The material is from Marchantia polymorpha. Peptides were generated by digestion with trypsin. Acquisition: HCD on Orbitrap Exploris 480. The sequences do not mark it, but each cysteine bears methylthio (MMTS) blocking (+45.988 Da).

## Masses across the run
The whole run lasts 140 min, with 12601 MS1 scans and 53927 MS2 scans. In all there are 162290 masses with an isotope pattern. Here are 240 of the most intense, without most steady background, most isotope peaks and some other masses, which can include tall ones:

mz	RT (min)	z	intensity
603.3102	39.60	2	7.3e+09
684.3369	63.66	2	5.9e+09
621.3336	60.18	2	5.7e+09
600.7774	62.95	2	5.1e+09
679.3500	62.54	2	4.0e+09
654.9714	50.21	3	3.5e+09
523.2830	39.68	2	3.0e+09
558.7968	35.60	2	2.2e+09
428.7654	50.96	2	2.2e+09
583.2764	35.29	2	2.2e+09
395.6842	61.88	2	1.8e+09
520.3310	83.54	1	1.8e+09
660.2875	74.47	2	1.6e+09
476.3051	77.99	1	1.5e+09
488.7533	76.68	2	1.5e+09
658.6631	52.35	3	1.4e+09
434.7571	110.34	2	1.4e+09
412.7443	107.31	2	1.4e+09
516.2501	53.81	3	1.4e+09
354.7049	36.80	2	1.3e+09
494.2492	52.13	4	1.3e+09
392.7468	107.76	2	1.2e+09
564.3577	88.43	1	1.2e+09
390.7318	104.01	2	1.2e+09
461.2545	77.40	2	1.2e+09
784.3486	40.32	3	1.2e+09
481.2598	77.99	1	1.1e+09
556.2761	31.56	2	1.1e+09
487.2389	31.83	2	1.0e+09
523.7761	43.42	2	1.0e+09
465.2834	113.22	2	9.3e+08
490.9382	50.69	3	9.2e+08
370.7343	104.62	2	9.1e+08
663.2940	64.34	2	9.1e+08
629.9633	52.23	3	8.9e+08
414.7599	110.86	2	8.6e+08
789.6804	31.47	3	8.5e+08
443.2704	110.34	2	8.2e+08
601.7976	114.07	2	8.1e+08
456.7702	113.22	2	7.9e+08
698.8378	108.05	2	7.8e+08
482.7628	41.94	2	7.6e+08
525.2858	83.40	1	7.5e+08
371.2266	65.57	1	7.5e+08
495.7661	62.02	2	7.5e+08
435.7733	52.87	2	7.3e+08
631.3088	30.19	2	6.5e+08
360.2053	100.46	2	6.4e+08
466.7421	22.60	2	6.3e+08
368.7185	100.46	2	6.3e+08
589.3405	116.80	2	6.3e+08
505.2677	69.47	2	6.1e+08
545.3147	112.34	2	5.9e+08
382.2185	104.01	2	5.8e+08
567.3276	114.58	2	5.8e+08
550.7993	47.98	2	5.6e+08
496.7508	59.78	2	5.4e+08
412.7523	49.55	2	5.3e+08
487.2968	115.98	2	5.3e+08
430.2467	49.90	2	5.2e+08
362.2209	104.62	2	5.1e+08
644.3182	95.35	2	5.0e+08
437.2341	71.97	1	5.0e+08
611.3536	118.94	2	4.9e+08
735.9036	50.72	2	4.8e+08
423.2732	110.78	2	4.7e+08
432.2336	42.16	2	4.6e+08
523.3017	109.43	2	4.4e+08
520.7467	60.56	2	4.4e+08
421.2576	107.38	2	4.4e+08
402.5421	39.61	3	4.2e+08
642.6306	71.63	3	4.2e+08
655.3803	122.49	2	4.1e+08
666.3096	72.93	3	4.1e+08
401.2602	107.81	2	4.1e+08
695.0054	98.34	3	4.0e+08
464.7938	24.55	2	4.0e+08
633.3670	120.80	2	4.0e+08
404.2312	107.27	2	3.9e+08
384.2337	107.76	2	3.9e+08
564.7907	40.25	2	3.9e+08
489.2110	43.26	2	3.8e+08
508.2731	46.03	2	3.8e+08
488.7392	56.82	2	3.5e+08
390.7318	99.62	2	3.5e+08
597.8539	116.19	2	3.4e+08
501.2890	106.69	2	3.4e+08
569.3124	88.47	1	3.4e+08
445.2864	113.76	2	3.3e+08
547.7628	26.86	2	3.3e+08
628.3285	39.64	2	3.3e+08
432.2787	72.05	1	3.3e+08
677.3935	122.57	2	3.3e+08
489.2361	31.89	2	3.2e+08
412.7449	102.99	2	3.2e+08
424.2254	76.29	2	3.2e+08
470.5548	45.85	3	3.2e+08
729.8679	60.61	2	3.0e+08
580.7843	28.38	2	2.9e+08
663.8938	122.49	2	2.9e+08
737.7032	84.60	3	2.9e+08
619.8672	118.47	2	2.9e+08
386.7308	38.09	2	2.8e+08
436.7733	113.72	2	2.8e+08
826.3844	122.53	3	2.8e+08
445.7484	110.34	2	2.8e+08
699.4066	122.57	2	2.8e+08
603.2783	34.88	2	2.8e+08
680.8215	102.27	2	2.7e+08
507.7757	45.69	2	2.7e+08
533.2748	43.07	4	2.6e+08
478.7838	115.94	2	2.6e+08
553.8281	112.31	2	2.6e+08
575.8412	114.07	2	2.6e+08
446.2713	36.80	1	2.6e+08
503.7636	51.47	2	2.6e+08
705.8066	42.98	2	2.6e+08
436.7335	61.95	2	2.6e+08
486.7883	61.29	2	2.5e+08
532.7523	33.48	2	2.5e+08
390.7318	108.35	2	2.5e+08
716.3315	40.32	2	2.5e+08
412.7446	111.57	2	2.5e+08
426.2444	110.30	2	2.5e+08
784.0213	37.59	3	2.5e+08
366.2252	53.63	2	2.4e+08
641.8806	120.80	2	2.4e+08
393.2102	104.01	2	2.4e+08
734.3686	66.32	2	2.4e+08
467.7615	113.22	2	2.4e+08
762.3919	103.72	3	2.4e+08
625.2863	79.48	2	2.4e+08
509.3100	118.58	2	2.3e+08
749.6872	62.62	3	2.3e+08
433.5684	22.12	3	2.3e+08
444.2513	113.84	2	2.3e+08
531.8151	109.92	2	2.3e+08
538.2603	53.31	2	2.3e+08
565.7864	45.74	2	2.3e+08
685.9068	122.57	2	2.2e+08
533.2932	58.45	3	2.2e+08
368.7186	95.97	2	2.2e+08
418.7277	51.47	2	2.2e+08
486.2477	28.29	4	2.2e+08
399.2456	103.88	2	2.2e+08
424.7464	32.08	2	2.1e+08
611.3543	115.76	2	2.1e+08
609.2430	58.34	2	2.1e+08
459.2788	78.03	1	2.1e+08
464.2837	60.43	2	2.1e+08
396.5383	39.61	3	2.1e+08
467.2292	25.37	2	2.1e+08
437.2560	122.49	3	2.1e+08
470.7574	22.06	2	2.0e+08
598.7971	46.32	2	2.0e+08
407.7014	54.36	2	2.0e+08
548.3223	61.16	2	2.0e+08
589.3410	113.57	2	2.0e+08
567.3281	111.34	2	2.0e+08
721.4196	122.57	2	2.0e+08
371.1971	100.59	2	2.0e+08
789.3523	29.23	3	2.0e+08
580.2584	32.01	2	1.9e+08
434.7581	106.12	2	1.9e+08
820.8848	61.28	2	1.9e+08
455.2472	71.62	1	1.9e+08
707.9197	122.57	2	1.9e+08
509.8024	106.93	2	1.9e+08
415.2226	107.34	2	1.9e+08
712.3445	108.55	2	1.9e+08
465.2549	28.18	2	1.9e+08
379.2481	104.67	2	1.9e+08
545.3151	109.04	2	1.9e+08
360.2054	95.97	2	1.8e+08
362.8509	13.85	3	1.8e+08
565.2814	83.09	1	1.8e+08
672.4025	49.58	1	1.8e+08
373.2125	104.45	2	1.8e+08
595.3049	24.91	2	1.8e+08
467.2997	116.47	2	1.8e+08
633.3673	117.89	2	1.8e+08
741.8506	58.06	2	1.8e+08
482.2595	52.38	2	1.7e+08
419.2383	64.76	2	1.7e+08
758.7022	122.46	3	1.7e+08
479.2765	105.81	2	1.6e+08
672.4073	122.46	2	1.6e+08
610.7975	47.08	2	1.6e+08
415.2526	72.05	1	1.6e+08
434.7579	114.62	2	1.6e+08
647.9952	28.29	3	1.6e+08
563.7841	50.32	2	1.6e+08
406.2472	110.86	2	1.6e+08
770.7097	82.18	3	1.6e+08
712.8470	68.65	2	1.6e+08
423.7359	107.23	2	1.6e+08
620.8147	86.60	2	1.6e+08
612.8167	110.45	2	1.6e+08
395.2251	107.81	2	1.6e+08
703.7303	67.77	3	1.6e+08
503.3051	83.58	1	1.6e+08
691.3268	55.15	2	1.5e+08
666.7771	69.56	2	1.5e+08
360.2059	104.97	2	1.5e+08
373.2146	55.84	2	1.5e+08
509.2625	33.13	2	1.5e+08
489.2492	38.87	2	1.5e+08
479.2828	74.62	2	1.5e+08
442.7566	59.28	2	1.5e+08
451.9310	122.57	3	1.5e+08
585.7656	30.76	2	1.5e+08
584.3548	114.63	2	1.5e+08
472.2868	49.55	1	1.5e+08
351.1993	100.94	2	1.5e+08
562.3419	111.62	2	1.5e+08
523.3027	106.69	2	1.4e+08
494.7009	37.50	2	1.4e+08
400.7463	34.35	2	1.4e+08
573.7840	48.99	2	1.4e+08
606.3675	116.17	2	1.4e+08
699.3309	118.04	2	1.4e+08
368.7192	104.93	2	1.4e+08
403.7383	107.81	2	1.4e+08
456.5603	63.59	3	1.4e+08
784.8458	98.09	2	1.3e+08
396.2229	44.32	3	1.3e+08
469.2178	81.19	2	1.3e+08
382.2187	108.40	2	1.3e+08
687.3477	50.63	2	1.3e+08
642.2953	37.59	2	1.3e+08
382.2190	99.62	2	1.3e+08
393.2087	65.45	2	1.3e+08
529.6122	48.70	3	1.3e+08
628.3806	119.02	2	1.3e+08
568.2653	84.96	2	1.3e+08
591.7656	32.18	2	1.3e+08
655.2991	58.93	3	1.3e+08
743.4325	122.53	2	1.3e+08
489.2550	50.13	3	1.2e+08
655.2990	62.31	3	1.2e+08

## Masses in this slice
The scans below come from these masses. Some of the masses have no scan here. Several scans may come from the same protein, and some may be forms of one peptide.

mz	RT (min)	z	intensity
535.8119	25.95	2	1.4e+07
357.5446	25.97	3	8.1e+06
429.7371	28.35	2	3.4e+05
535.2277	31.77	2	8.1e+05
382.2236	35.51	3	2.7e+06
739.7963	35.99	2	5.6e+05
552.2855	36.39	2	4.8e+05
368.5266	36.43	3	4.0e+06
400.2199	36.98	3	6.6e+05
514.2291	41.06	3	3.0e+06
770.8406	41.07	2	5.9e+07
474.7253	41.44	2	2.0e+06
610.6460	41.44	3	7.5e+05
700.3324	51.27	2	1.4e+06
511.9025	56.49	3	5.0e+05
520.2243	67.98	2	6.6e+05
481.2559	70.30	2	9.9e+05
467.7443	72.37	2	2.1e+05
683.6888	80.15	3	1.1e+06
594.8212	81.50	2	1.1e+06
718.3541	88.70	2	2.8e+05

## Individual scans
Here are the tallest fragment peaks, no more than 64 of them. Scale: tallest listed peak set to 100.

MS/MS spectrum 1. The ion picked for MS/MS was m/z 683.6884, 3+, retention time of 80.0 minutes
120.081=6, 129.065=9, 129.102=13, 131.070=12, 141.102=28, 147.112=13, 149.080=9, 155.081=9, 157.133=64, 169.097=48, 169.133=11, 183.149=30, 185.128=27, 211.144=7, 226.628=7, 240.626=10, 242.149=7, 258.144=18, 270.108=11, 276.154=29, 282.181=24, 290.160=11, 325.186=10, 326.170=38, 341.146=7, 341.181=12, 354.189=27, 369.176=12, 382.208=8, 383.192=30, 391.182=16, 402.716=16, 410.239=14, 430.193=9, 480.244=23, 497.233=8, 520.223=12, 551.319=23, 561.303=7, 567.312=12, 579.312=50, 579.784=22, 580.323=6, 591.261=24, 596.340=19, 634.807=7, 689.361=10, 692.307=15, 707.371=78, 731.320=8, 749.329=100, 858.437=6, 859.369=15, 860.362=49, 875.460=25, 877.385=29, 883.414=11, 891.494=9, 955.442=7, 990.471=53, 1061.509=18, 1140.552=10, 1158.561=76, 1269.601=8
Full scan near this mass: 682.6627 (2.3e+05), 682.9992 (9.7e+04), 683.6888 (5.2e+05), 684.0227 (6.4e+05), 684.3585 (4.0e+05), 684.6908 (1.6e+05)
Fragment matches: 129.102 is y1-H2O | 141.102 is internal PA-CO | 147.112 is y1 | 155.081 is internal GP | 157.133 is a2 | 169.097 is internal PA | 183.149 is internal LP-CO | 185.128 is b2 | 211.144 is internal LP | 242.149 is internal LQ | 258.144 is y2-H2O | 270.108 is internal DGP | 276.154 is y2 | 282.181 is b3 | 325.186 is internal PVQ | 326.170 is internal PID | 369.176 is internal DGPV | 382.208 is internal GPVQ | 383.192 is internal PIDG | 391.182 is y3 | 410.239 is internal QPAL | 430.193 is y8-H2O++ | 480.244 is internal PIDGP | 520.223 is y4 | 567.312 is b6 | 579.312 is internal PIDGPV | 579.784 is y11++ | 591.261 is y5 | 634.807 is y12-H2O++ | 692.307 is y6 | 731.320 is y7-H2O | 749.329 is y7 | 859.369 is y8-H2O | 860.362 is y8-NH3 | 877.385 is y8 | 891.494 is b9 | 990.471 is y9 | 1061.509 is y10 | 1140.552 is y11-H2O | 1158.561 is y11 | 1269.601 is y12-NH3
Sequence: ALPIDGPVQPALQGTAEDEK (confident)
Protein: Exocyst complex component Sec3 PIP2-binding N-terminal domain-containing protein (AXG93_1409s1160, A0A176WIH2)

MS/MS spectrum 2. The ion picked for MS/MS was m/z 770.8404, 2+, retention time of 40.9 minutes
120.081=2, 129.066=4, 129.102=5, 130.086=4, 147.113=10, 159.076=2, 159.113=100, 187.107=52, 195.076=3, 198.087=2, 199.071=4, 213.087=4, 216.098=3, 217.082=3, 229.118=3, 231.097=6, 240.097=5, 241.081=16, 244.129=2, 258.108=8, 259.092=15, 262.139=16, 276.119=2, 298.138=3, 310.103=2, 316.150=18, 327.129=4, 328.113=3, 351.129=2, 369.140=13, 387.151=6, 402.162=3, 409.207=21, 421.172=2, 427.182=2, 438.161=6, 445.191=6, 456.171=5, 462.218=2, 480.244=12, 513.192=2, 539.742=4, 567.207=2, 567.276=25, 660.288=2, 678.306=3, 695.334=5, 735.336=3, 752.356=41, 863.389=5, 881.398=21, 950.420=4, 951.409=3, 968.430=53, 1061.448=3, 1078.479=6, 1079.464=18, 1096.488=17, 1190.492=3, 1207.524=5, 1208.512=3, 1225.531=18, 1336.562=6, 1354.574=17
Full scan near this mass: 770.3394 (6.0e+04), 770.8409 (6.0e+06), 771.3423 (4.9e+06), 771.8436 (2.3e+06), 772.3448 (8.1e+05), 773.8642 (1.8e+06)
Fragment matches: 120.081 is immonium F | 129.102 is y1-H2O | 130.086 is y1-NH3 | 147.113 is y1 | 159.076 is internal SA | 159.113 is a2 | 187.107 is b2 | 198.087 is internal QS-H2O | 199.071 is internal SE-H2O | 216.098 is internal QS | 217.082 is internal SE | 229.118 is internal VE | 231.097 is internal EE-CO | 240.097 is internal EQ-H2O | 241.081 is internal EE-H2O | 244.129 is y2-H2O | 258.108 is internal EQ | 259.092 is internal EE | 262.139 is y2 | 298.138 is b3-H2O | 316.150 is b3 | 369.140 is internal EEQ-H2O | 387.151 is internal EEQ | 402.162 is internal QSEG | 409.207 is y3 | 421.172 is internal SAFD | 427.182 is b4-H2O | 445.191 is b4 | 480.244 is y4 | 539.742 is y10-H2O++ | 567.276 is y5 | 660.288 is b6 | 678.306 is y6-NH3 | 695.334 is y6 | 735.336 is y7-NH3 | 752.356 is y7 | 863.389 is y8-H2O | 881.398 is y8 | 950.420 is y9-H2O | 951.409 is y9-NH3 | 968.430 is y9 | 1078.479 is y10-H2O | 1079.464 is y10-NH3 | 1096.488 is y10 | 1207.524 is y11-H2O | 1208.512 is y11-NH3 | 1225.531 is y11 | 1336.562 is y12-H2O | 1354.574 is y12
Sequence: SVEEQSEGQSAFDK (confident)
Protein: Carbonic anhydrase (Mp_6g07320, A0AAF6BPH0)

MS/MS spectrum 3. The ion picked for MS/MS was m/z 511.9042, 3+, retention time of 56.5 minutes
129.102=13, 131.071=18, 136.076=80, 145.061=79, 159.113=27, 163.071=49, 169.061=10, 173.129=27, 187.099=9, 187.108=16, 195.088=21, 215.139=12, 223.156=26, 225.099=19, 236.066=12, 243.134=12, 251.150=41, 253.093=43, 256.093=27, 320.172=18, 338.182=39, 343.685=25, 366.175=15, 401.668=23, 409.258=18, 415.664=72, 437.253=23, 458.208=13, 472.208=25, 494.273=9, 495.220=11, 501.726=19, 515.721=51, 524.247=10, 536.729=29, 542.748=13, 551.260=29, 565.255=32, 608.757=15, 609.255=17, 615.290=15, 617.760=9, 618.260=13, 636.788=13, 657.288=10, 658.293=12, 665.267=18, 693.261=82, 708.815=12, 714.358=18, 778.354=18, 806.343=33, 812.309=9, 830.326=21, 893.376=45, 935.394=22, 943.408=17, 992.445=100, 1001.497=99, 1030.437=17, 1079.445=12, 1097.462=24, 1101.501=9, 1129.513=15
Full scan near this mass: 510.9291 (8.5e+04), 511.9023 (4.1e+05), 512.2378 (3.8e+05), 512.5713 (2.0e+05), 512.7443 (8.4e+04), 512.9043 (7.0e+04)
Fragment matches: 136.076 is immonium Y | 145.061 is y2-H2O | 159.113 is a2 | 163.071 is y2 | 187.108 is b2 | 320.172 is internal SLH-H2O | 338.182 is internal SLH | 366.175 is internal DHI | 401.668 is y7-H2O++ | 409.258 is a4 | 437.253 is b4 | 494.273 is b5 | 495.220 is internal DHIE | 524.247 is y5-H2O | 565.255 is b10++ | 608.757 is y11-H2O++ | 609.255 is y11-H2O++ isotope | 617.760 is y11++ | 618.260 is y11++ isotope | 657.288 is y6 | 708.815 is y13-H2O++ | 714.358 is b7 | 992.445 is b9 | 1079.445 is y10-H2O | 1097.462 is y10 | 1129.513 is b10
Sequence: VSLHGGYYDHIEGS (confident)
Protein: Carbonic anhydrase (Mp_6g07320, A0AAF6BPH0)

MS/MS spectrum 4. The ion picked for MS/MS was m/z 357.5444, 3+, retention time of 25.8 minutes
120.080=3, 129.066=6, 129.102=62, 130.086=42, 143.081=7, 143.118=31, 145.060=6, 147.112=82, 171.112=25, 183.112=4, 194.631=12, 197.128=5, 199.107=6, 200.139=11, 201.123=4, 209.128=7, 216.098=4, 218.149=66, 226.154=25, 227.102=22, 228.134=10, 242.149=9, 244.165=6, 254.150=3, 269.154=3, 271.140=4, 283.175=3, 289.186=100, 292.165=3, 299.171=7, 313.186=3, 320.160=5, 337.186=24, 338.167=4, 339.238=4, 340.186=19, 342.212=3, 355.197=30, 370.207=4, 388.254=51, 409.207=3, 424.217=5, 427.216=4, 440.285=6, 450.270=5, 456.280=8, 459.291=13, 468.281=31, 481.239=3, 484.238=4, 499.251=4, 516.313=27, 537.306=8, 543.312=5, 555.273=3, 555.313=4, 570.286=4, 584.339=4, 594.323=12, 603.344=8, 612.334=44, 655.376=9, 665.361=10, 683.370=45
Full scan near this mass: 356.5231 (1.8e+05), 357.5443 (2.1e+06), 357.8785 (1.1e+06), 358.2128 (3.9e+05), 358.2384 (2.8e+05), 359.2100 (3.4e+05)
Fragment matches: 129.066 is internal GA | 129.102 is y1-H2O | 130.086 is y1-NH3 | 143.081 is internal AA | 143.118 is internal AV-CO | 145.060 is internal SG | 147.112 is y1 | 171.112 is internal AV | 194.631 is y4++ | 199.107 is internal PE-CO | 200.139 is y2-H2O | 201.123 is y2-NH3 | 209.128 is b2-NH3 | 216.098 is internal SGA | 218.149 is y2 | 226.154 is b2 | 227.102 is internal PE | 228.134 is internal GAV | 242.149 is internal AVA | 269.154 is b5-H2O++ | 289.186 is y3 | 299.171 is internal GAVA | 313.186 is internal AVAA | 337.186 is b3-H2O | 338.167 is b3-NH3 | 340.186 is internal PEL | 355.197 is b3 | 388.254 is y4 | 427.216 is internal PELS | 440.285 is a4 | 450.270 is b4-H2O | 459.291 is y5 | 468.281 is b4 | 484.238 is internal PELSG | 516.313 is y6 | 537.306 is b5-H2O | 555.273 is internal PELSGA | 555.313 is b5 | 584.339 is a6 | 594.323 is b6-H2O | 603.344 is y7 | 612.334 is b6 | 655.376 is a7 | 665.361 is b7-H2O | 683.370 is b7
Sequence: KPELSGAVAAK (confident)
Protein: Carbonic anhydrase (Mp_6g07320, A0AAF6BPH0)

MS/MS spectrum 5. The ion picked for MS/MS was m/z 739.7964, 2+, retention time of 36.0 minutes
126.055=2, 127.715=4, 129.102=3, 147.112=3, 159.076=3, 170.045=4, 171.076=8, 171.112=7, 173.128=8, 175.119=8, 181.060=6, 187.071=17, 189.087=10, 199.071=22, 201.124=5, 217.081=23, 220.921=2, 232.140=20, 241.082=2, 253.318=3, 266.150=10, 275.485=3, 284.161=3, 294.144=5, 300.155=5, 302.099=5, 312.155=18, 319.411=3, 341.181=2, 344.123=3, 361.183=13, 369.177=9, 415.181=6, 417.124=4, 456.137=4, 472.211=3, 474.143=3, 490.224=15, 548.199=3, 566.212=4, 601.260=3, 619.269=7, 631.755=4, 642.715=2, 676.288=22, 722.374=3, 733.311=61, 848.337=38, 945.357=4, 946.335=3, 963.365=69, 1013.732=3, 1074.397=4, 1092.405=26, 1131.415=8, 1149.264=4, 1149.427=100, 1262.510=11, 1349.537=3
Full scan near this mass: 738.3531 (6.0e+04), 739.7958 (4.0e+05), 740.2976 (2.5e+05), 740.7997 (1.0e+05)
Fragment matches: 159.076 is internal GE-CO | 171.112 is internal LG | 173.128 is internal SL-CO | 175.119 is y1 | 187.071 is internal GE | 189.087 is a2 | 199.071 is b2-H2O | 201.124 is internal SL | 217.081 is b2 | 232.140 is y2 | 300.155 is internal LGE | 302.099 is internal GED | 312.155 is b3-H2O | 361.183 is y3 | 369.177 is b4-H2O | 415.181 is internal LGED | 417.124 is internal GEDD | 472.211 is y4-H2O | 490.224 is y4 | 566.212 is y11-H2O++ | 601.260 is y5-H2O | 619.269 is y5 | 631.755 is y12++ | 676.288 is y6 | 733.311 is y7 | 848.337 is y8 | 945.357 is y9-H2O | 946.335 is y9-NH3 | 963.365 is y9 | 1074.397 is y10-H2O | 1092.405 is y10 | 1131.415 is y11-H2O | 1149.427 is y11 | 1262.510 is y12 | 1349.537 is y13
Sequence: ESLGEDDGGEEEGR (confident)
Protein: Myb-like domain-containing protein (AXG93_1163s1120, A0A176VWE5)

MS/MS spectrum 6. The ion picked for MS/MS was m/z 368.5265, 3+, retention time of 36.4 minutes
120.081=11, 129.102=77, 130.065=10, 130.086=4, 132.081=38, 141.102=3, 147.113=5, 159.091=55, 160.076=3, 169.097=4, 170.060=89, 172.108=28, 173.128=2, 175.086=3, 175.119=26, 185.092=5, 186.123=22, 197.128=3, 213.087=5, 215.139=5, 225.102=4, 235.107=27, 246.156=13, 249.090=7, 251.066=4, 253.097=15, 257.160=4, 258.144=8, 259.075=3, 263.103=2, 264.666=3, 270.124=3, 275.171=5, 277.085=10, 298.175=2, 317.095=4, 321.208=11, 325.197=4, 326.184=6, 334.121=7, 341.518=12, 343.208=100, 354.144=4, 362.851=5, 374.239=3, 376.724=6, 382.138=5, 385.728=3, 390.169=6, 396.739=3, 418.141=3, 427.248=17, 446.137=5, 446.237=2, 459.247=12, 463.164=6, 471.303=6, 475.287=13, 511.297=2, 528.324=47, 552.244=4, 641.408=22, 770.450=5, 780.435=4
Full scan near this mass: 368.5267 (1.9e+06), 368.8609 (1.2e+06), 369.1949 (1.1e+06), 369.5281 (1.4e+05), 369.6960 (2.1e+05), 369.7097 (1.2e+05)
Fragment matches: 141.102 is internal PA-CO | 159.091 is immonium W | 169.097 is internal PA | 172.108 is y3++ | 175.119 is y1 | 186.123 is internal GK | 246.156 is y2 | 249.090 is internal M(+15.99)E-CO | 259.075 is internal M(+15.99)E-H2O | 264.666 is y5++ | 270.124 is b2-CH4SO | 277.085 is internal M(+15.99)E | 321.208 is y6++ | 325.197 is y3-H2O | 326.184 is y3-NH3 | 334.121 is b2 | 343.208 is y3 | 362.851 is prec-NH3+++ | 376.724 is y7-H2O++ | 385.728 is y7++ | 390.169 is internal M(+15.99)EI | 427.248 is y8-CH4SO++ | 459.247 is y8++ | 463.164 is b3 | 471.303 is y4 | 511.297 is y5-NH3 | 528.324 is y5 | 641.408 is y6 | 770.450 is y7
Sequence: WM(+15.99)EIGKPAR (confident)
Protein: Carbonic anhydrase (Mp_6g07320, A0AAF6BPH0)

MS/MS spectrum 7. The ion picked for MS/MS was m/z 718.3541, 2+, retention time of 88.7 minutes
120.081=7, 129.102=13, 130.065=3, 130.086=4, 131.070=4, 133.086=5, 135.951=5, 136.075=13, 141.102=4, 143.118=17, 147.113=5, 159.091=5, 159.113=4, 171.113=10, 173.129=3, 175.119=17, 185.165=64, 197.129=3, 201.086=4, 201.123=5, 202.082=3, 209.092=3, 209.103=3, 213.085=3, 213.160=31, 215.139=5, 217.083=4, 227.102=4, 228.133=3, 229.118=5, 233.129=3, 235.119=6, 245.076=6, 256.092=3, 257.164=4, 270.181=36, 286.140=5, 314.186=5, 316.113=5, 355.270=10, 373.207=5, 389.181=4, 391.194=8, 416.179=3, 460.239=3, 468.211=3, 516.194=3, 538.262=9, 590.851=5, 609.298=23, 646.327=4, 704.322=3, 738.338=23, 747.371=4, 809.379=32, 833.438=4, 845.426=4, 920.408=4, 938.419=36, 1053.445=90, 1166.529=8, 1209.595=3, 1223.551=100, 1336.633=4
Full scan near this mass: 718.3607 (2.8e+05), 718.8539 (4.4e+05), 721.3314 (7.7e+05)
Fragment matches: 120.081 is immonium F | 143.118 is internal LG-CO | 171.113 is internal LG | 175.119 is y1 | 185.165 is a2 | 201.086 is internal EA | 201.123 is internal ID-CO | 213.160 is b2 | 217.083 is internal SE | 229.118 is internal ID | 245.076 is internal DE | 270.181 is b3 | 286.140 is internal GID | 316.113 is internal DEA | 391.194 is y3 | 538.262 is y4 | 609.298 is y5 | 738.338 is y6 | 809.379 is y7 | 920.408 is y8-H2O | 938.419 is y8 | 1053.445 is y9 | 1166.529 is y10 | 1223.551 is y11 | 1336.633 is y12
Sequence: VLGIDEAEAFSER (confident)
Protein: Exocyst complex component Sec3 PIP2-binding N-terminal domain-containing protein (AXG93_1409s1160, A0A176WIH2)

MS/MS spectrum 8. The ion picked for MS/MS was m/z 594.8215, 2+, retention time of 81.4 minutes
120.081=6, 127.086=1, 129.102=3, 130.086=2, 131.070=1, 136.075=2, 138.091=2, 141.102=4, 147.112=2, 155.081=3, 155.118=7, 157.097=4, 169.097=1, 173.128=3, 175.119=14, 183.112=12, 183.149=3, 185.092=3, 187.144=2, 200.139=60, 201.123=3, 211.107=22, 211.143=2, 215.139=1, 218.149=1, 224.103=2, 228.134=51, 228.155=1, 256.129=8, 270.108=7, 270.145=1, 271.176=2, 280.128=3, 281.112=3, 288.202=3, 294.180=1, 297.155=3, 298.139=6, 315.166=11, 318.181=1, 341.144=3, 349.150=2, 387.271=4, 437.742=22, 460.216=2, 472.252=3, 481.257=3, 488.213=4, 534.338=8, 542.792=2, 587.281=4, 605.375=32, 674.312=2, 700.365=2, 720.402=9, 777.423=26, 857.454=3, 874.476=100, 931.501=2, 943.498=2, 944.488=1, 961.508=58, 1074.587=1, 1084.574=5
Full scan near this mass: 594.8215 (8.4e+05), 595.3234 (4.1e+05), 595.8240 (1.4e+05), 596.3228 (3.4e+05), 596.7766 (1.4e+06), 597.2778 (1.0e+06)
Fragment matches: 120.081 is immonium F | 127.086 is internal PG-CO | 155.081 is internal PG | 157.097 is internal SP-CO | 173.128 is internal LS-CO | 175.119 is y1 | 183.112 is internal LS-H2O | 185.092 is internal SP | 200.139 is a2 | 201.123 is internal LS | 211.107 is b2-NH3 | 228.134 is b2 | 270.108 is internal PGD | 271.176 is y2-NH3 | 288.202 is y2 | 297.155 is b3-H2O | 298.139 is b3-NH3 | 315.166 is b3 | 318.181 is internal AFV | 341.144 is internal PGDA | 387.271 is y3 | 437.742 is y8++ | 472.252 is y9-H2O++ | 481.257 is y9++ | 488.213 is internal PGDAF | 534.338 is y4 | 587.281 is internal PGDAFV | 605.375 is y5 | 720.402 is y6 | 777.423 is y7 | 857.454 is y8-NH3 | 874.476 is y8 | 943.498 is y9-H2O | 944.488 is y9-NH3 | 961.508 is y9 | 1074.587 is y10
Sequence: NLSPGDAFVIR (confident)
Protein: Carbonic anhydrase (Mp_6g07320, A0AAF6BPH0)

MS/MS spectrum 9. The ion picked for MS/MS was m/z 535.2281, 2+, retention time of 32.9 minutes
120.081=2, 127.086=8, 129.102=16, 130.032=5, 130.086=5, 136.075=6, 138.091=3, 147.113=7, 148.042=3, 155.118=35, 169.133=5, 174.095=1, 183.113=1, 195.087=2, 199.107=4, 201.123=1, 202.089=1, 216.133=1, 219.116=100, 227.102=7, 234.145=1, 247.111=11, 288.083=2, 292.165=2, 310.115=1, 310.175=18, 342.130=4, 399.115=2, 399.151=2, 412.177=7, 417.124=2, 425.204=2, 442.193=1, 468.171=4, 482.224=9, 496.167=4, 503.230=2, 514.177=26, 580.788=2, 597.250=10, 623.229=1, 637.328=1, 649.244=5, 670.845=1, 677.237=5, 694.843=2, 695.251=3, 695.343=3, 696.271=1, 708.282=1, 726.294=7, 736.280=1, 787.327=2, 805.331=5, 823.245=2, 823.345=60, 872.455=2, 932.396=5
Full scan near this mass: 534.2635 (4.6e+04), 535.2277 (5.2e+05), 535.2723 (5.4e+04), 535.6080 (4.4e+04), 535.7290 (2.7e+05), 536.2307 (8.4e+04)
Fragment matches: 129.102 is y1-H2O | 130.086 is y1-NH3 | 136.075 is immonium Y | 147.113 is y1 | 183.113 is b2-CH4SO | 199.107 is internal PE-CO | 219.116 is a2 | 227.102 is internal PE | 247.111 is b2 | 288.083 is internal DGD | 292.165 is y2-H2O | 310.175 is y2 | 342.130 is internal PED | 399.151 is internal PEDG | 412.177 is y7++ | 417.124 is internal EDGD | 425.204 is y3 | 482.224 is y4 | 503.230 is prec-CH4SO++ | 514.177 is internal PEDGD | 597.250 is y5 | 677.237 is internal PEDGDY | 708.282 is y6-H2O | 726.294 is y6 | 805.331 is y7-H2O | 823.345 is y7
Sequence: M(+15.99)VPEDGDYK (confident)
Protein: Carbonic anhydrase (Mp_6g07320, A0AAF6BPH0)

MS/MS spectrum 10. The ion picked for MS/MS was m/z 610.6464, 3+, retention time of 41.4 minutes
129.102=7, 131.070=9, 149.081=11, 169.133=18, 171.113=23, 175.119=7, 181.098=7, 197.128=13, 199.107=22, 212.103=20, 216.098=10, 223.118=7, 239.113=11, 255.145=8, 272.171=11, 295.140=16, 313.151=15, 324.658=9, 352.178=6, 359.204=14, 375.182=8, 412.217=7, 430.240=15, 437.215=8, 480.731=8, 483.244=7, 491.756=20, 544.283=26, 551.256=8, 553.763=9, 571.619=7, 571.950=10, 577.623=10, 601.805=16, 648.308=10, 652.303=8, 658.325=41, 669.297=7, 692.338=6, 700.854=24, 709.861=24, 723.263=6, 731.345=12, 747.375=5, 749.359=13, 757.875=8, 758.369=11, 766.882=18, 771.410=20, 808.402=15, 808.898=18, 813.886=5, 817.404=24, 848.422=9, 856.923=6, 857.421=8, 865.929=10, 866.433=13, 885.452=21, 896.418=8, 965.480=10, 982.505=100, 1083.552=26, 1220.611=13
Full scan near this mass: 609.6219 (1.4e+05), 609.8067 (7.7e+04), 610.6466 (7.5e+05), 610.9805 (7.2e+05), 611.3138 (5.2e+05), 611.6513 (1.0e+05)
Fragment matches: 169.133 is a2 | 171.113 is internal PT-CO | 175.119 is y1 | 181.098 is internal PT-H2O | 197.128 is b2 | 199.107 is internal PT | 212.103 is internal NP | 216.098 is internal TN | 239.113 is internal TH | 255.145 is y2-NH3 | 272.171 is y2 | 295.140 is internal PTN-H2O | 313.151 is internal PTN | 359.204 is y3 | 412.217 is b4 | 430.240 is y4 | 437.215 is internal PTHT | 483.244 is y9-NH3++ | 491.756 is y9++ | 544.283 is y5 | 577.623 is y16+++ | 601.805 is y11-H2O++ | 648.308 is internal PTNPTH | 658.325 is y6 | 692.338 is b13-NH3++ | 700.854 is b13++ | 709.861 is y13++ | 747.375 is b7 | 757.875 is y14-H2O++ | 758.369 is y14-NH3++ | 766.882 is y14++ | 771.410 is y7 | 808.402 is y15-H2O++ | 808.898 is y15-NH3++ | 817.404 is y15++ | 848.422 is b8 | 856.923 is y16-H2O++ | 857.421 is y16-NH3++ | 865.929 is y16++ | 866.433 is y16++ isotope | 885.452 is y8 | 965.480 is y9-NH3 | 982.505 is y9 | 1083.552 is y10 | 1220.611 is y11
Sequence: VPTNPTHTPNLNNASPR (confident)
Protein: Sec16 Sec23-binding domain-containing protein (AXG93_4259s1040, A0A176WS05)

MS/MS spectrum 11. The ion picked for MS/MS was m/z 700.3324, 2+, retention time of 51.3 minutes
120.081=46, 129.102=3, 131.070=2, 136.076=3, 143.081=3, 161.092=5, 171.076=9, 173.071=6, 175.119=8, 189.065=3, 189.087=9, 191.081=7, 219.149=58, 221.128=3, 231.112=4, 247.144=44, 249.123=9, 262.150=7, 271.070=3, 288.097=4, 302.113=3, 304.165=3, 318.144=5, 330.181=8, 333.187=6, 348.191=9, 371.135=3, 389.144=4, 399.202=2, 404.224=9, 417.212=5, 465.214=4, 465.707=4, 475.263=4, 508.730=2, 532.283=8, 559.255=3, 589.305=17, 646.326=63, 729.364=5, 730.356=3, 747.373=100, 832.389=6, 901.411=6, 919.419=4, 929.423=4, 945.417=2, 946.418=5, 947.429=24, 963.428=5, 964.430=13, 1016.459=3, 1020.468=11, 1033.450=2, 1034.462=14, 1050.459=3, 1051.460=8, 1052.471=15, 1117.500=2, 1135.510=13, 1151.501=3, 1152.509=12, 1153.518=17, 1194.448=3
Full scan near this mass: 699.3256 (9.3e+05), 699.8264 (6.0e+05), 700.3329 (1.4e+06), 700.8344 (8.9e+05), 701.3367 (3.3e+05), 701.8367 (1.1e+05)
Fragment matches: none made
Sequence: no reliable match

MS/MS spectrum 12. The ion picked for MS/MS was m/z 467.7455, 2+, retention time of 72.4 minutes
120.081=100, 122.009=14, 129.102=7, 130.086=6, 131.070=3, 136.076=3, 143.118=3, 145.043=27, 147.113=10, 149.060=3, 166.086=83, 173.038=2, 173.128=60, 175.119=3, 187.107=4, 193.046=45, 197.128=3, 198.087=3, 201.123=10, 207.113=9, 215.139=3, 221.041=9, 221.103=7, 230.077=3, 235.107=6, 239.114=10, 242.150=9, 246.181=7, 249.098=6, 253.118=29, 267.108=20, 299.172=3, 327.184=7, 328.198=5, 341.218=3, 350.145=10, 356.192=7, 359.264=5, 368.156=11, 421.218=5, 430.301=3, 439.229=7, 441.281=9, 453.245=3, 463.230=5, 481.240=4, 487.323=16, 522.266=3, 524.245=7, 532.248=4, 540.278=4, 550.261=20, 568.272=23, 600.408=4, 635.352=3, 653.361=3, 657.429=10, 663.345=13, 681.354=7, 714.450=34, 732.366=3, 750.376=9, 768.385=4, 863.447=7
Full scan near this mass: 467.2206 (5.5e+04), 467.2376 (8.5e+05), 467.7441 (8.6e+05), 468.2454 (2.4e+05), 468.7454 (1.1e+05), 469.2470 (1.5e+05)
Fragment matches: 129.102 is y1-H2O | 130.086 is y1-NH3 | 147.113 is y1 | 193.046 is a2 | 221.041 is b2 | 242.150 is internal IGA | 246.181 is y2 | 299.172 is internal GIGA | 341.218 is internal GALV | 359.264 is y3 | 430.301 is y4 | 487.323 is y5 | 600.408 is y6 | 657.429 is y7 | 714.450 is y8 | 863.447 is y9
Sequence: ACGGIGALVK (confident)
Protein: Carbonic anhydrase (Mp_6g07320, A0AAF6BPH0)

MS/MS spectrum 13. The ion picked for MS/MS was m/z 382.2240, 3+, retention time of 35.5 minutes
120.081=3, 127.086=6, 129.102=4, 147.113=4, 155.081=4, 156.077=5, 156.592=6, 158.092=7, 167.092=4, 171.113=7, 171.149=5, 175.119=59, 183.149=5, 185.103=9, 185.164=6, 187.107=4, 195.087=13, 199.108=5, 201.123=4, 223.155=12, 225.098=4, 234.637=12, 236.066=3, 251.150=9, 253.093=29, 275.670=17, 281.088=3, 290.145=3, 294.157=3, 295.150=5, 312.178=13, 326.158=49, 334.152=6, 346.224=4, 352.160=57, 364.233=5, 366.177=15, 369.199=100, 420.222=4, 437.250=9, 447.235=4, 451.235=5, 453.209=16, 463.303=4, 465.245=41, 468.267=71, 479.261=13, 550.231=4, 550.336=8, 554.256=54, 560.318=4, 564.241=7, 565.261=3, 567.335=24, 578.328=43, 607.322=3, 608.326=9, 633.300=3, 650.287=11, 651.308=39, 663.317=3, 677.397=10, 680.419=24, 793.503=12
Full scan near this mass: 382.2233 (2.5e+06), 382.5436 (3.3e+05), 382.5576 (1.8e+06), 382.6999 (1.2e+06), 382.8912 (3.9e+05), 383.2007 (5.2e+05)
Fragment matches: 156.592 is y2++ | 158.092 is y1-NH3 | 167.092 is internal GH-CO | 175.119 is y1 | 185.103 is y3++ | 187.107 is a2 | 195.087 is internal GH | 223.155 is internal HI-CO | 225.098 is internal DH-CO | 234.637 is y4++ | 251.150 is internal HI | 253.093 is internal DH | 294.157 is internal VGH | 295.150 is y2-NH3 | 312.178 is y2 | 334.152 is b3-H2O | 352.160 is b3 | 364.233 is internal HIL | 366.177 is internal DHI | 369.199 is y3 | 437.250 is a4 | 447.235 is b4-H2O | 463.303 is internal HILV | 465.245 is b4 | 468.267 is y4 | 479.261 is internal DHIL | 550.336 is a5 | 560.318 is b5-H2O | 567.335 is y5 | 578.328 is b5 | 677.397 is b6 | 680.419 is y6 | 793.503 is y7
Sequence: VDHILVVGHR (confident)
Protein: Carbonic anhydrase (Mp_6g07320, A0AAF6BPH0)

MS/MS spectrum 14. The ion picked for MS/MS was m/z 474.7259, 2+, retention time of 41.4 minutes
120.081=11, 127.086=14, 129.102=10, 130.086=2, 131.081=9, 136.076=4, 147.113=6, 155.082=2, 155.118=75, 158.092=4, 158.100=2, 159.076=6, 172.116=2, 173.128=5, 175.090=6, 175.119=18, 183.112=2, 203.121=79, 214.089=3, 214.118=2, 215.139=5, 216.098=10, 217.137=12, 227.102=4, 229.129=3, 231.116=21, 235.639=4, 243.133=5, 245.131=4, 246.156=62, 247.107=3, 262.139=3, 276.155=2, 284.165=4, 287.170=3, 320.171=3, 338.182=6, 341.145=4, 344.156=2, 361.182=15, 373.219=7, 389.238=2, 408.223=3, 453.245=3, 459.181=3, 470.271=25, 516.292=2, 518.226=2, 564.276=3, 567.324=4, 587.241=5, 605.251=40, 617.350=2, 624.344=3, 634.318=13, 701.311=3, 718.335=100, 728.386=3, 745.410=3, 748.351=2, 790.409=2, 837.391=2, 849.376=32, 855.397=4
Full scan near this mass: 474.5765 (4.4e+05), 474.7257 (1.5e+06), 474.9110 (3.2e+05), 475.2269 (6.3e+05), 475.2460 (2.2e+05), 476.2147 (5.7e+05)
Fragment matches: 158.092 is y1-NH3 | 175.119 is y1 | 203.121 is a2 | 215.139 is internal LE-CO | 217.137 is internal ML-CO | 229.129 is y2-NH3 | 231.116 is b2 | 243.133 is internal LE | 245.131 is internal ML | 246.156 is y2 | 344.156 is y3-NH3 | 361.182 is y3 | 459.181 is y4-NH3 | 587.241 is y5-H2O | 605.251 is y5 | 701.311 is y6-NH3 | 718.335 is y6 | 849.376 is y7
Sequence: VMLEDDAR (confident)
Protein: Sec16 Sec23-binding domain-containing protein (AXG93_4259s1040, A0A176WS05)

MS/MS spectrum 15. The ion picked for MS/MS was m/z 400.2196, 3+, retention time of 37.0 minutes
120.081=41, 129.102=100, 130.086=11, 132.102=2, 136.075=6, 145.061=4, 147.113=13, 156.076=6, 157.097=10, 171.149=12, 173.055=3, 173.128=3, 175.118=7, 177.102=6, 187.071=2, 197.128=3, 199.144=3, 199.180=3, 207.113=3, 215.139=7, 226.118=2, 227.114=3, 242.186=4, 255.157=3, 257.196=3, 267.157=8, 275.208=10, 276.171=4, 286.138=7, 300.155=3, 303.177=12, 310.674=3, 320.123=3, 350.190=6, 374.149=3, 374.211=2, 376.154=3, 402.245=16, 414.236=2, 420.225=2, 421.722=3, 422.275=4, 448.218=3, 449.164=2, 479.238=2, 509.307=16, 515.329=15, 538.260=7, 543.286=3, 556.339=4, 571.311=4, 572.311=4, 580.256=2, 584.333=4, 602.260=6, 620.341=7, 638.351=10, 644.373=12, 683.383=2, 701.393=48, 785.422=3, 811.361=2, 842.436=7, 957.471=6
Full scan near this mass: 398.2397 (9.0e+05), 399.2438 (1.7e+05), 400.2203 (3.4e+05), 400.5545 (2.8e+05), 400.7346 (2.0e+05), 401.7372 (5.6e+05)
Fragment matches: 120.081 is immonium F | 129.102 is y1-H2O | 130.086 is y1-NH3 | 147.113 is y1 | 242.186 is b2 | 255.157 is y4++ | 257.196 is y2-H2O | 275.208 is y2 | 310.674 is y5-H2O++ | 320.123 is internal N(+0.98)GF | 414.236 is b4 | 421.722 is y7++ | 422.275 is y3 | 448.218 is internal KN(+0.98)GF | 449.164 is internal N(+0.98)GFE | 479.238 is y8++ | 509.307 is y4 | 543.286 is y9++ | 620.341 is y5-H2O | 638.351 is y5 | 785.422 is y6 | 842.436 is y7 | 957.471 is y8
Sequence: LKN(+0.98)GFESFKK (confident)
Protein: Carbonic anhydrase (Mp_6g07320, A0AAF6BPH0)

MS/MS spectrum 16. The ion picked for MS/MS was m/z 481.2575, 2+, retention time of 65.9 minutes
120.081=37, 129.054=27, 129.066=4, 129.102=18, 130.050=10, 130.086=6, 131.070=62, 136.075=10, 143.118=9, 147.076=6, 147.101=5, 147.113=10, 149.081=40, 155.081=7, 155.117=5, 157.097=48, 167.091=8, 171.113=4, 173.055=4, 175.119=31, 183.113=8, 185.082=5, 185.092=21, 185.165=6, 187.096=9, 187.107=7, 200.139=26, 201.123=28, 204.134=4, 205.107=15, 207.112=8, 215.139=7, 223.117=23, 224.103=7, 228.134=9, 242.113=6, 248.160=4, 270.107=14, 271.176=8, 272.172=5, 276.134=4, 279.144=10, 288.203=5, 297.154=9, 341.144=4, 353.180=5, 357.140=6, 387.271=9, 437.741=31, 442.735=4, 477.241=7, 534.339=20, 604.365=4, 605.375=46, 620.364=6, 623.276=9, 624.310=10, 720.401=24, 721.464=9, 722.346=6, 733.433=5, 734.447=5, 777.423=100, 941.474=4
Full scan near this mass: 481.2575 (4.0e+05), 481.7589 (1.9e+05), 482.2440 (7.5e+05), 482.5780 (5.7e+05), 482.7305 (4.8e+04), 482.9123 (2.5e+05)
Against scan 8, this peptide measures about 227.13 Da lighter. The peaks in common include that scan's y1, y2, y3, y4, y5, y6, y7 and y8++.
Fragment matches: 120.081 is immonium F | 155.081 is internal PG | 157.097 is a2 | 173.055 is internal GD | 175.119 is y1 | 185.092 is b2 | 224.103 is b3-H2O | 242.113 is b3 | 270.107 is internal PGD | 271.176 is y2-NH3 | 288.203 is y2 | 341.144 is internal PGDA | 357.140 is b4 | 387.271 is y3 | 437.741 is y8++ | 534.339 is y4 | 605.375 is y5 | 720.401 is y6 | 777.423 is y7
Sequence: SPGDAFVIR (confident)
Protein: Carbonic anhydrase (Mp_6g07320, A0AAF6BPH0)

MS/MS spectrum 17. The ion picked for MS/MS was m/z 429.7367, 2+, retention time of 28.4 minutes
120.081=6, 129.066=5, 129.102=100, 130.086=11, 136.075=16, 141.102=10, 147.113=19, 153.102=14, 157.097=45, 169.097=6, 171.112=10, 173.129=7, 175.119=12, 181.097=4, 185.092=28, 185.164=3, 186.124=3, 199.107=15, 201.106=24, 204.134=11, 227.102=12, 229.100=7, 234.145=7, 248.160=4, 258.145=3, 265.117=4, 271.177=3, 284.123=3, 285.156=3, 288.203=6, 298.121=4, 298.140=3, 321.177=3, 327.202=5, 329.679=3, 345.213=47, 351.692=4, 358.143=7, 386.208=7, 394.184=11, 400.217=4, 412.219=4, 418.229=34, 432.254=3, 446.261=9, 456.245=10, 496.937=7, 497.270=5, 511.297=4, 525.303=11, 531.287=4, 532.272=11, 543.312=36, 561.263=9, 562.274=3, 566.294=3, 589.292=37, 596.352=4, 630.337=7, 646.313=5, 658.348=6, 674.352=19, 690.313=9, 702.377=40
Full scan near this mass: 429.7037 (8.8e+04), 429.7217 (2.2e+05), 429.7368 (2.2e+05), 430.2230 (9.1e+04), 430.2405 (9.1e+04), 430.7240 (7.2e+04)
Fragment matches: 129.102 is a2 | 130.086 is y1-NH3 | 147.113 is y1 | 157.097 is b2 | 171.112 is internal LG | 185.092 is internal PS | 201.106 is y4-NH3++ | 234.145 is y2 | 285.156 is internal LGN | 321.177 is y3 | 327.202 is b4 | 351.692 is y7++ | 400.217 is y4-H2O | 418.229 is y4 | 532.272 is y5 | 589.292 is y6 | 702.377 is y7
Sequence: GVLGNPSSK (confident)
Protein: Myb-like domain-containing protein (AXG93_1163s1120, A0A176VWE5)

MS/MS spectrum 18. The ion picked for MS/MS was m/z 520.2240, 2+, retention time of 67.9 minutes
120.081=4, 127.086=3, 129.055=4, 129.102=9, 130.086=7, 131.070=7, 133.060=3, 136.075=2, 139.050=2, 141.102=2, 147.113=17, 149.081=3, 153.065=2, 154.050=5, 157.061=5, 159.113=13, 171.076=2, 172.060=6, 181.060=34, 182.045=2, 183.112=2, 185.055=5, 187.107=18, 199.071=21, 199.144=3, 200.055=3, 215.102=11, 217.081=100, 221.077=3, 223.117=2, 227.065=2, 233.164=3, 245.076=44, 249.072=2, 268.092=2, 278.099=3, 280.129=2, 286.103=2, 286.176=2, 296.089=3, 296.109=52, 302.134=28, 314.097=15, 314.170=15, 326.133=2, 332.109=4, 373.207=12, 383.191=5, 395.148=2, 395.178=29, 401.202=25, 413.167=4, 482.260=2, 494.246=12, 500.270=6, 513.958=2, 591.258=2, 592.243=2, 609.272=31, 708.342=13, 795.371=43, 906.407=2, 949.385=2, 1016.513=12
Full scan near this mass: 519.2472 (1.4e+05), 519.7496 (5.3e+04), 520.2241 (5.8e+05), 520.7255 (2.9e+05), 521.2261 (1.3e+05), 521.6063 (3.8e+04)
Fragment matches: 129.102 is y1-H2O | 130.086 is y1-NH3 | 147.113 is y1 | 159.113 is internal SV-CO | 187.107 is internal SV | 199.144 is internal VV | 215.102 is internal VD | 217.081 is a2 | 221.077 is internal VC-CO | 227.065 is b2-H2O | 245.076 is b2 | 249.072 is internal VC | 278.099 is y2-H2O | 296.109 is y2 | 302.134 is internal SVD | 314.097 is b3-H2O | 314.170 is internal VDV | 332.109 is b3 | 395.178 is y3 | 401.202 is internal SVDV | 413.167 is b4-H2O | 494.246 is y4 | 591.258 is y5-H2O | 592.243 is y5-NH3 | 609.272 is y5 | 708.342 is y6 | 795.371 is y7 | 906.407 is y8-H2O
Sequence: DESVDVVCK (confident)
Protein: Carbonic anhydrase (Mp_6g07320, A0AAF6BPH0)

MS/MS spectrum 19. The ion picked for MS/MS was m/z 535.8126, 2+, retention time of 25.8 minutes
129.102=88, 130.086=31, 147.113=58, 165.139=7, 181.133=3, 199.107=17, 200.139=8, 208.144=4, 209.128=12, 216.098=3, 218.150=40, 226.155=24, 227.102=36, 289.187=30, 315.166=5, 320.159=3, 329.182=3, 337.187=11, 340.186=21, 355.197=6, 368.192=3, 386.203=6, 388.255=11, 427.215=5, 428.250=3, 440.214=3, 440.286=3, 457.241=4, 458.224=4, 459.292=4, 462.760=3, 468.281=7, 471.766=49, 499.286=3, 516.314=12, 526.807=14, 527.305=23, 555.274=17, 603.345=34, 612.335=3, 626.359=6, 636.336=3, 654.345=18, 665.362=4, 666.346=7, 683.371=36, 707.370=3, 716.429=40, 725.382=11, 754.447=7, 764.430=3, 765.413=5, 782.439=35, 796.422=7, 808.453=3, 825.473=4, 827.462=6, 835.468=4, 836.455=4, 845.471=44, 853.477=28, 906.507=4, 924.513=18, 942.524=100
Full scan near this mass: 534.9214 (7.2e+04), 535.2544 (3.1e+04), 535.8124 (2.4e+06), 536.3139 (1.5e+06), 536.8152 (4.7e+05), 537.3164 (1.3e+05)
Same neutral mass as scan 4, in a different charge state and at about the same time. Recurring here: scan 4's b7, y1, y2, y3, y4, y5, y6 and y7.
Fragment matches: 129.102 is y1-H2O | 130.086 is y1-NH3 | 147.113 is y1 | 199.107 is internal PE-CO | 200.139 is y2-H2O | 208.144 is b2-H2O | 209.128 is b2-NH3 | 216.098 is internal SGA | 218.150 is y2 | 226.155 is b2 | 227.102 is internal PE | 289.187 is y3 | 315.166 is internal SGAV | 329.182 is internal LSGA | 337.187 is b3-H2O | 340.186 is internal PEL | 355.197 is b3 | 388.255 is y4 | 427.215 is internal PELS | 440.286 is a4 | 459.292 is y5 | 462.760 is b10++ | 468.281 is b4 | 471.766 is y10++ | 499.286 is y6-NH3 | 516.314 is y6 | 526.807 is prec-H2O++ | 527.305 is prec-NH3++ | 555.274 is internal PELSGA | 603.345 is y7 | 612.335 is b6 | 665.362 is b7-H2O | 666.346 is b7-NH3 | 683.371 is b7 | 716.429 is y8 | 754.447 is a8 | 764.430 is b8-H2O | 765.413 is b8-NH3 | 782.439 is b8 | 827.462 is y9-H2O | 835.468 is b9-H2O | 836.455 is b9-NH3 | 845.471 is y9 | 853.477 is b9 | 906.507 is b10-H2O | 924.513 is b10 | 942.524 is y10
Sequence: KPELSGAVAAK (confident)
Protein: Carbonic anhydrase (Mp_6g07320, A0AAF6BPH0)

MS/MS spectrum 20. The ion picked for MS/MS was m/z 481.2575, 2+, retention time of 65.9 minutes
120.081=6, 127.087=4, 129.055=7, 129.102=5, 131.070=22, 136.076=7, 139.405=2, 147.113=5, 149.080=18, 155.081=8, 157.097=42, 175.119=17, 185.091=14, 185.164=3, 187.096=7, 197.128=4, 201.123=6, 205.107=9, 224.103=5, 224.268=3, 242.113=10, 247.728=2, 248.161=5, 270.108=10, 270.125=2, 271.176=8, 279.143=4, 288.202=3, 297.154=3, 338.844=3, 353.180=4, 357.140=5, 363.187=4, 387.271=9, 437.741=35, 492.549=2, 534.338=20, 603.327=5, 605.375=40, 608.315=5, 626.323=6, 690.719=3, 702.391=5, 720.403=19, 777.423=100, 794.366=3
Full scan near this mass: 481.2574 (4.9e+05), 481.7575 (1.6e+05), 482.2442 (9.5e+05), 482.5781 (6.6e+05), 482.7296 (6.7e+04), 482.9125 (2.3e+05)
Same precursor as scan 16 and at about the same time. Recurring here: scan 16's y1, y2, y3, y4, y5, y6, y7 and y8++.
Fragment matches: 120.081 is immonium F | 127.087 is internal PG-CO | 155.081 is internal PG | 157.097 is a2 | 175.119 is y1 | 185.091 is b2 | 224.103 is b3-H2O | 242.113 is b3 | 270.108 is internal PGD | 271.176 is y2-NH3 | 288.202 is y2 | 357.140 is b4 | 387.271 is y3 | 437.741 is y8++ | 534.338 is y4 | 605.375 is y5 | 702.391 is y6-H2O | 720.403 is y6 | 777.423 is y7
Sequence: SPGDAFVIR (confident)
Protein: Carbonic anhydrase (Mp_6g07320, A0AAF6BPH0)

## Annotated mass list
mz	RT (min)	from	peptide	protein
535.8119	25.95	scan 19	KPELSGAVAAK	Carbonic anhydrase (A0AAF6BPH0)
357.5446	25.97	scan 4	KPELSGAVAAK	Carbonic anhydrase (A0AAF6BPH0)
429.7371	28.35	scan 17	GVLGNPSSK	Myb-like domain-containing protein (A0A176VWE5)
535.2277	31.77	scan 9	M(+15.99)VPEDGDYK	Carbonic anhydrase (A0AAF6BPH0)
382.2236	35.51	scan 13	VDHILVVGHR	Carbonic anhydrase (A0AAF6BPH0)
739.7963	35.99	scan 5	ESLGEDDGGEEEGR	Myb-like domain-containing protein (A0A176VWE5)
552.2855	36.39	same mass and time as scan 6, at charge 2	WM(+15.99)EIGKPAR	Carbonic anhydrase (A0AAF6BPH0)
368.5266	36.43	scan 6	WM(+15.99)EIGKPAR	Carbonic anhydrase (A0AAF6BPH0)
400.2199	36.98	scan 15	LKN(+0.98)GFESFKK	Carbonic anhydrase (A0AAF6BPH0)
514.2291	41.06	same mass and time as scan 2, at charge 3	SVEEQSEGQSAFDK	Carbonic anhydrase (A0AAF6BPH0)
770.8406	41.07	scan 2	SVEEQSEGQSAFDK	Carbonic anhydrase (A0AAF6BPH0)
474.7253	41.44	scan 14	VMLEDDAR	Sec16 Sec23-binding domain-containing protein (A0A176WS05)
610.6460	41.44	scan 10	VPTNPTHTPNLNNASPR	Sec16 Sec23-binding domain-containing protein (A0A176WS05)
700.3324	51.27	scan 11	unknown	-
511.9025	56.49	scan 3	VSLHGGYYDHIEGS	Carbonic anhydrase (A0AAF6BPH0)
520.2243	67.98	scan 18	DESVDVVCK	Carbonic anhydrase (A0AAF6BPH0)
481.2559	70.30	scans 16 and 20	SPGDAFVIR	Carbonic anhydrase (A0AAF6BPH0)
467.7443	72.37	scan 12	ACGGIGALVK	Carbonic anhydrase (A0AAF6BPH0)
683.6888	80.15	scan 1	ALPIDGPVQPALQGTAEDEK	Exocyst complex component Sec3 PIP2-binding N-terminal domain-containing protein (A0A176WIH2)
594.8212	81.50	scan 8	NLSPGDAFVIR	Carbonic anhydrase (A0AAF6BPH0)
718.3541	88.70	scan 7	VLGIDEAEAFSER	Exocyst complex component Sec3 PIP2-binding N-terminal domain-containing protein (A0A176WIH2)

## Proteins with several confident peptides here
- Scans 1 and 7: 2 peptides of Exocyst complex component Sec3 PIP2-binding N-terminal domain-containing protein (AXG93_1409s1160, A0A176WIH2). These scans cover residues 149-168 and 195-207 of its 842 residues.
- Scans 2, 3, 4, 6, 8, 9, 12, 13, 15, 16, 18, 19 and 20: 11 peptides of Carbonic anhydrase (Mp_6g07320, A0AAF6BPH0). These scans cover residues 19-29, 41-64, 102-112, 142-170, 177-185, 194-202 and 231-244 of its 254 residues.
- Scans 5 and 17: 2 peptides of Myb-like domain-containing protein (AXG93_1163s1120, A0A176VWE5). These scans cover residues 151-164 and 566-574 of its 781 residues.
- Scans 10 and 14: 2 peptides of Sec16 Sec23-binding domain-containing protein (AXG93_4259s1040, A0A176WS05). These scans cover residues 156-172 and 498-505 of its 1229 residues.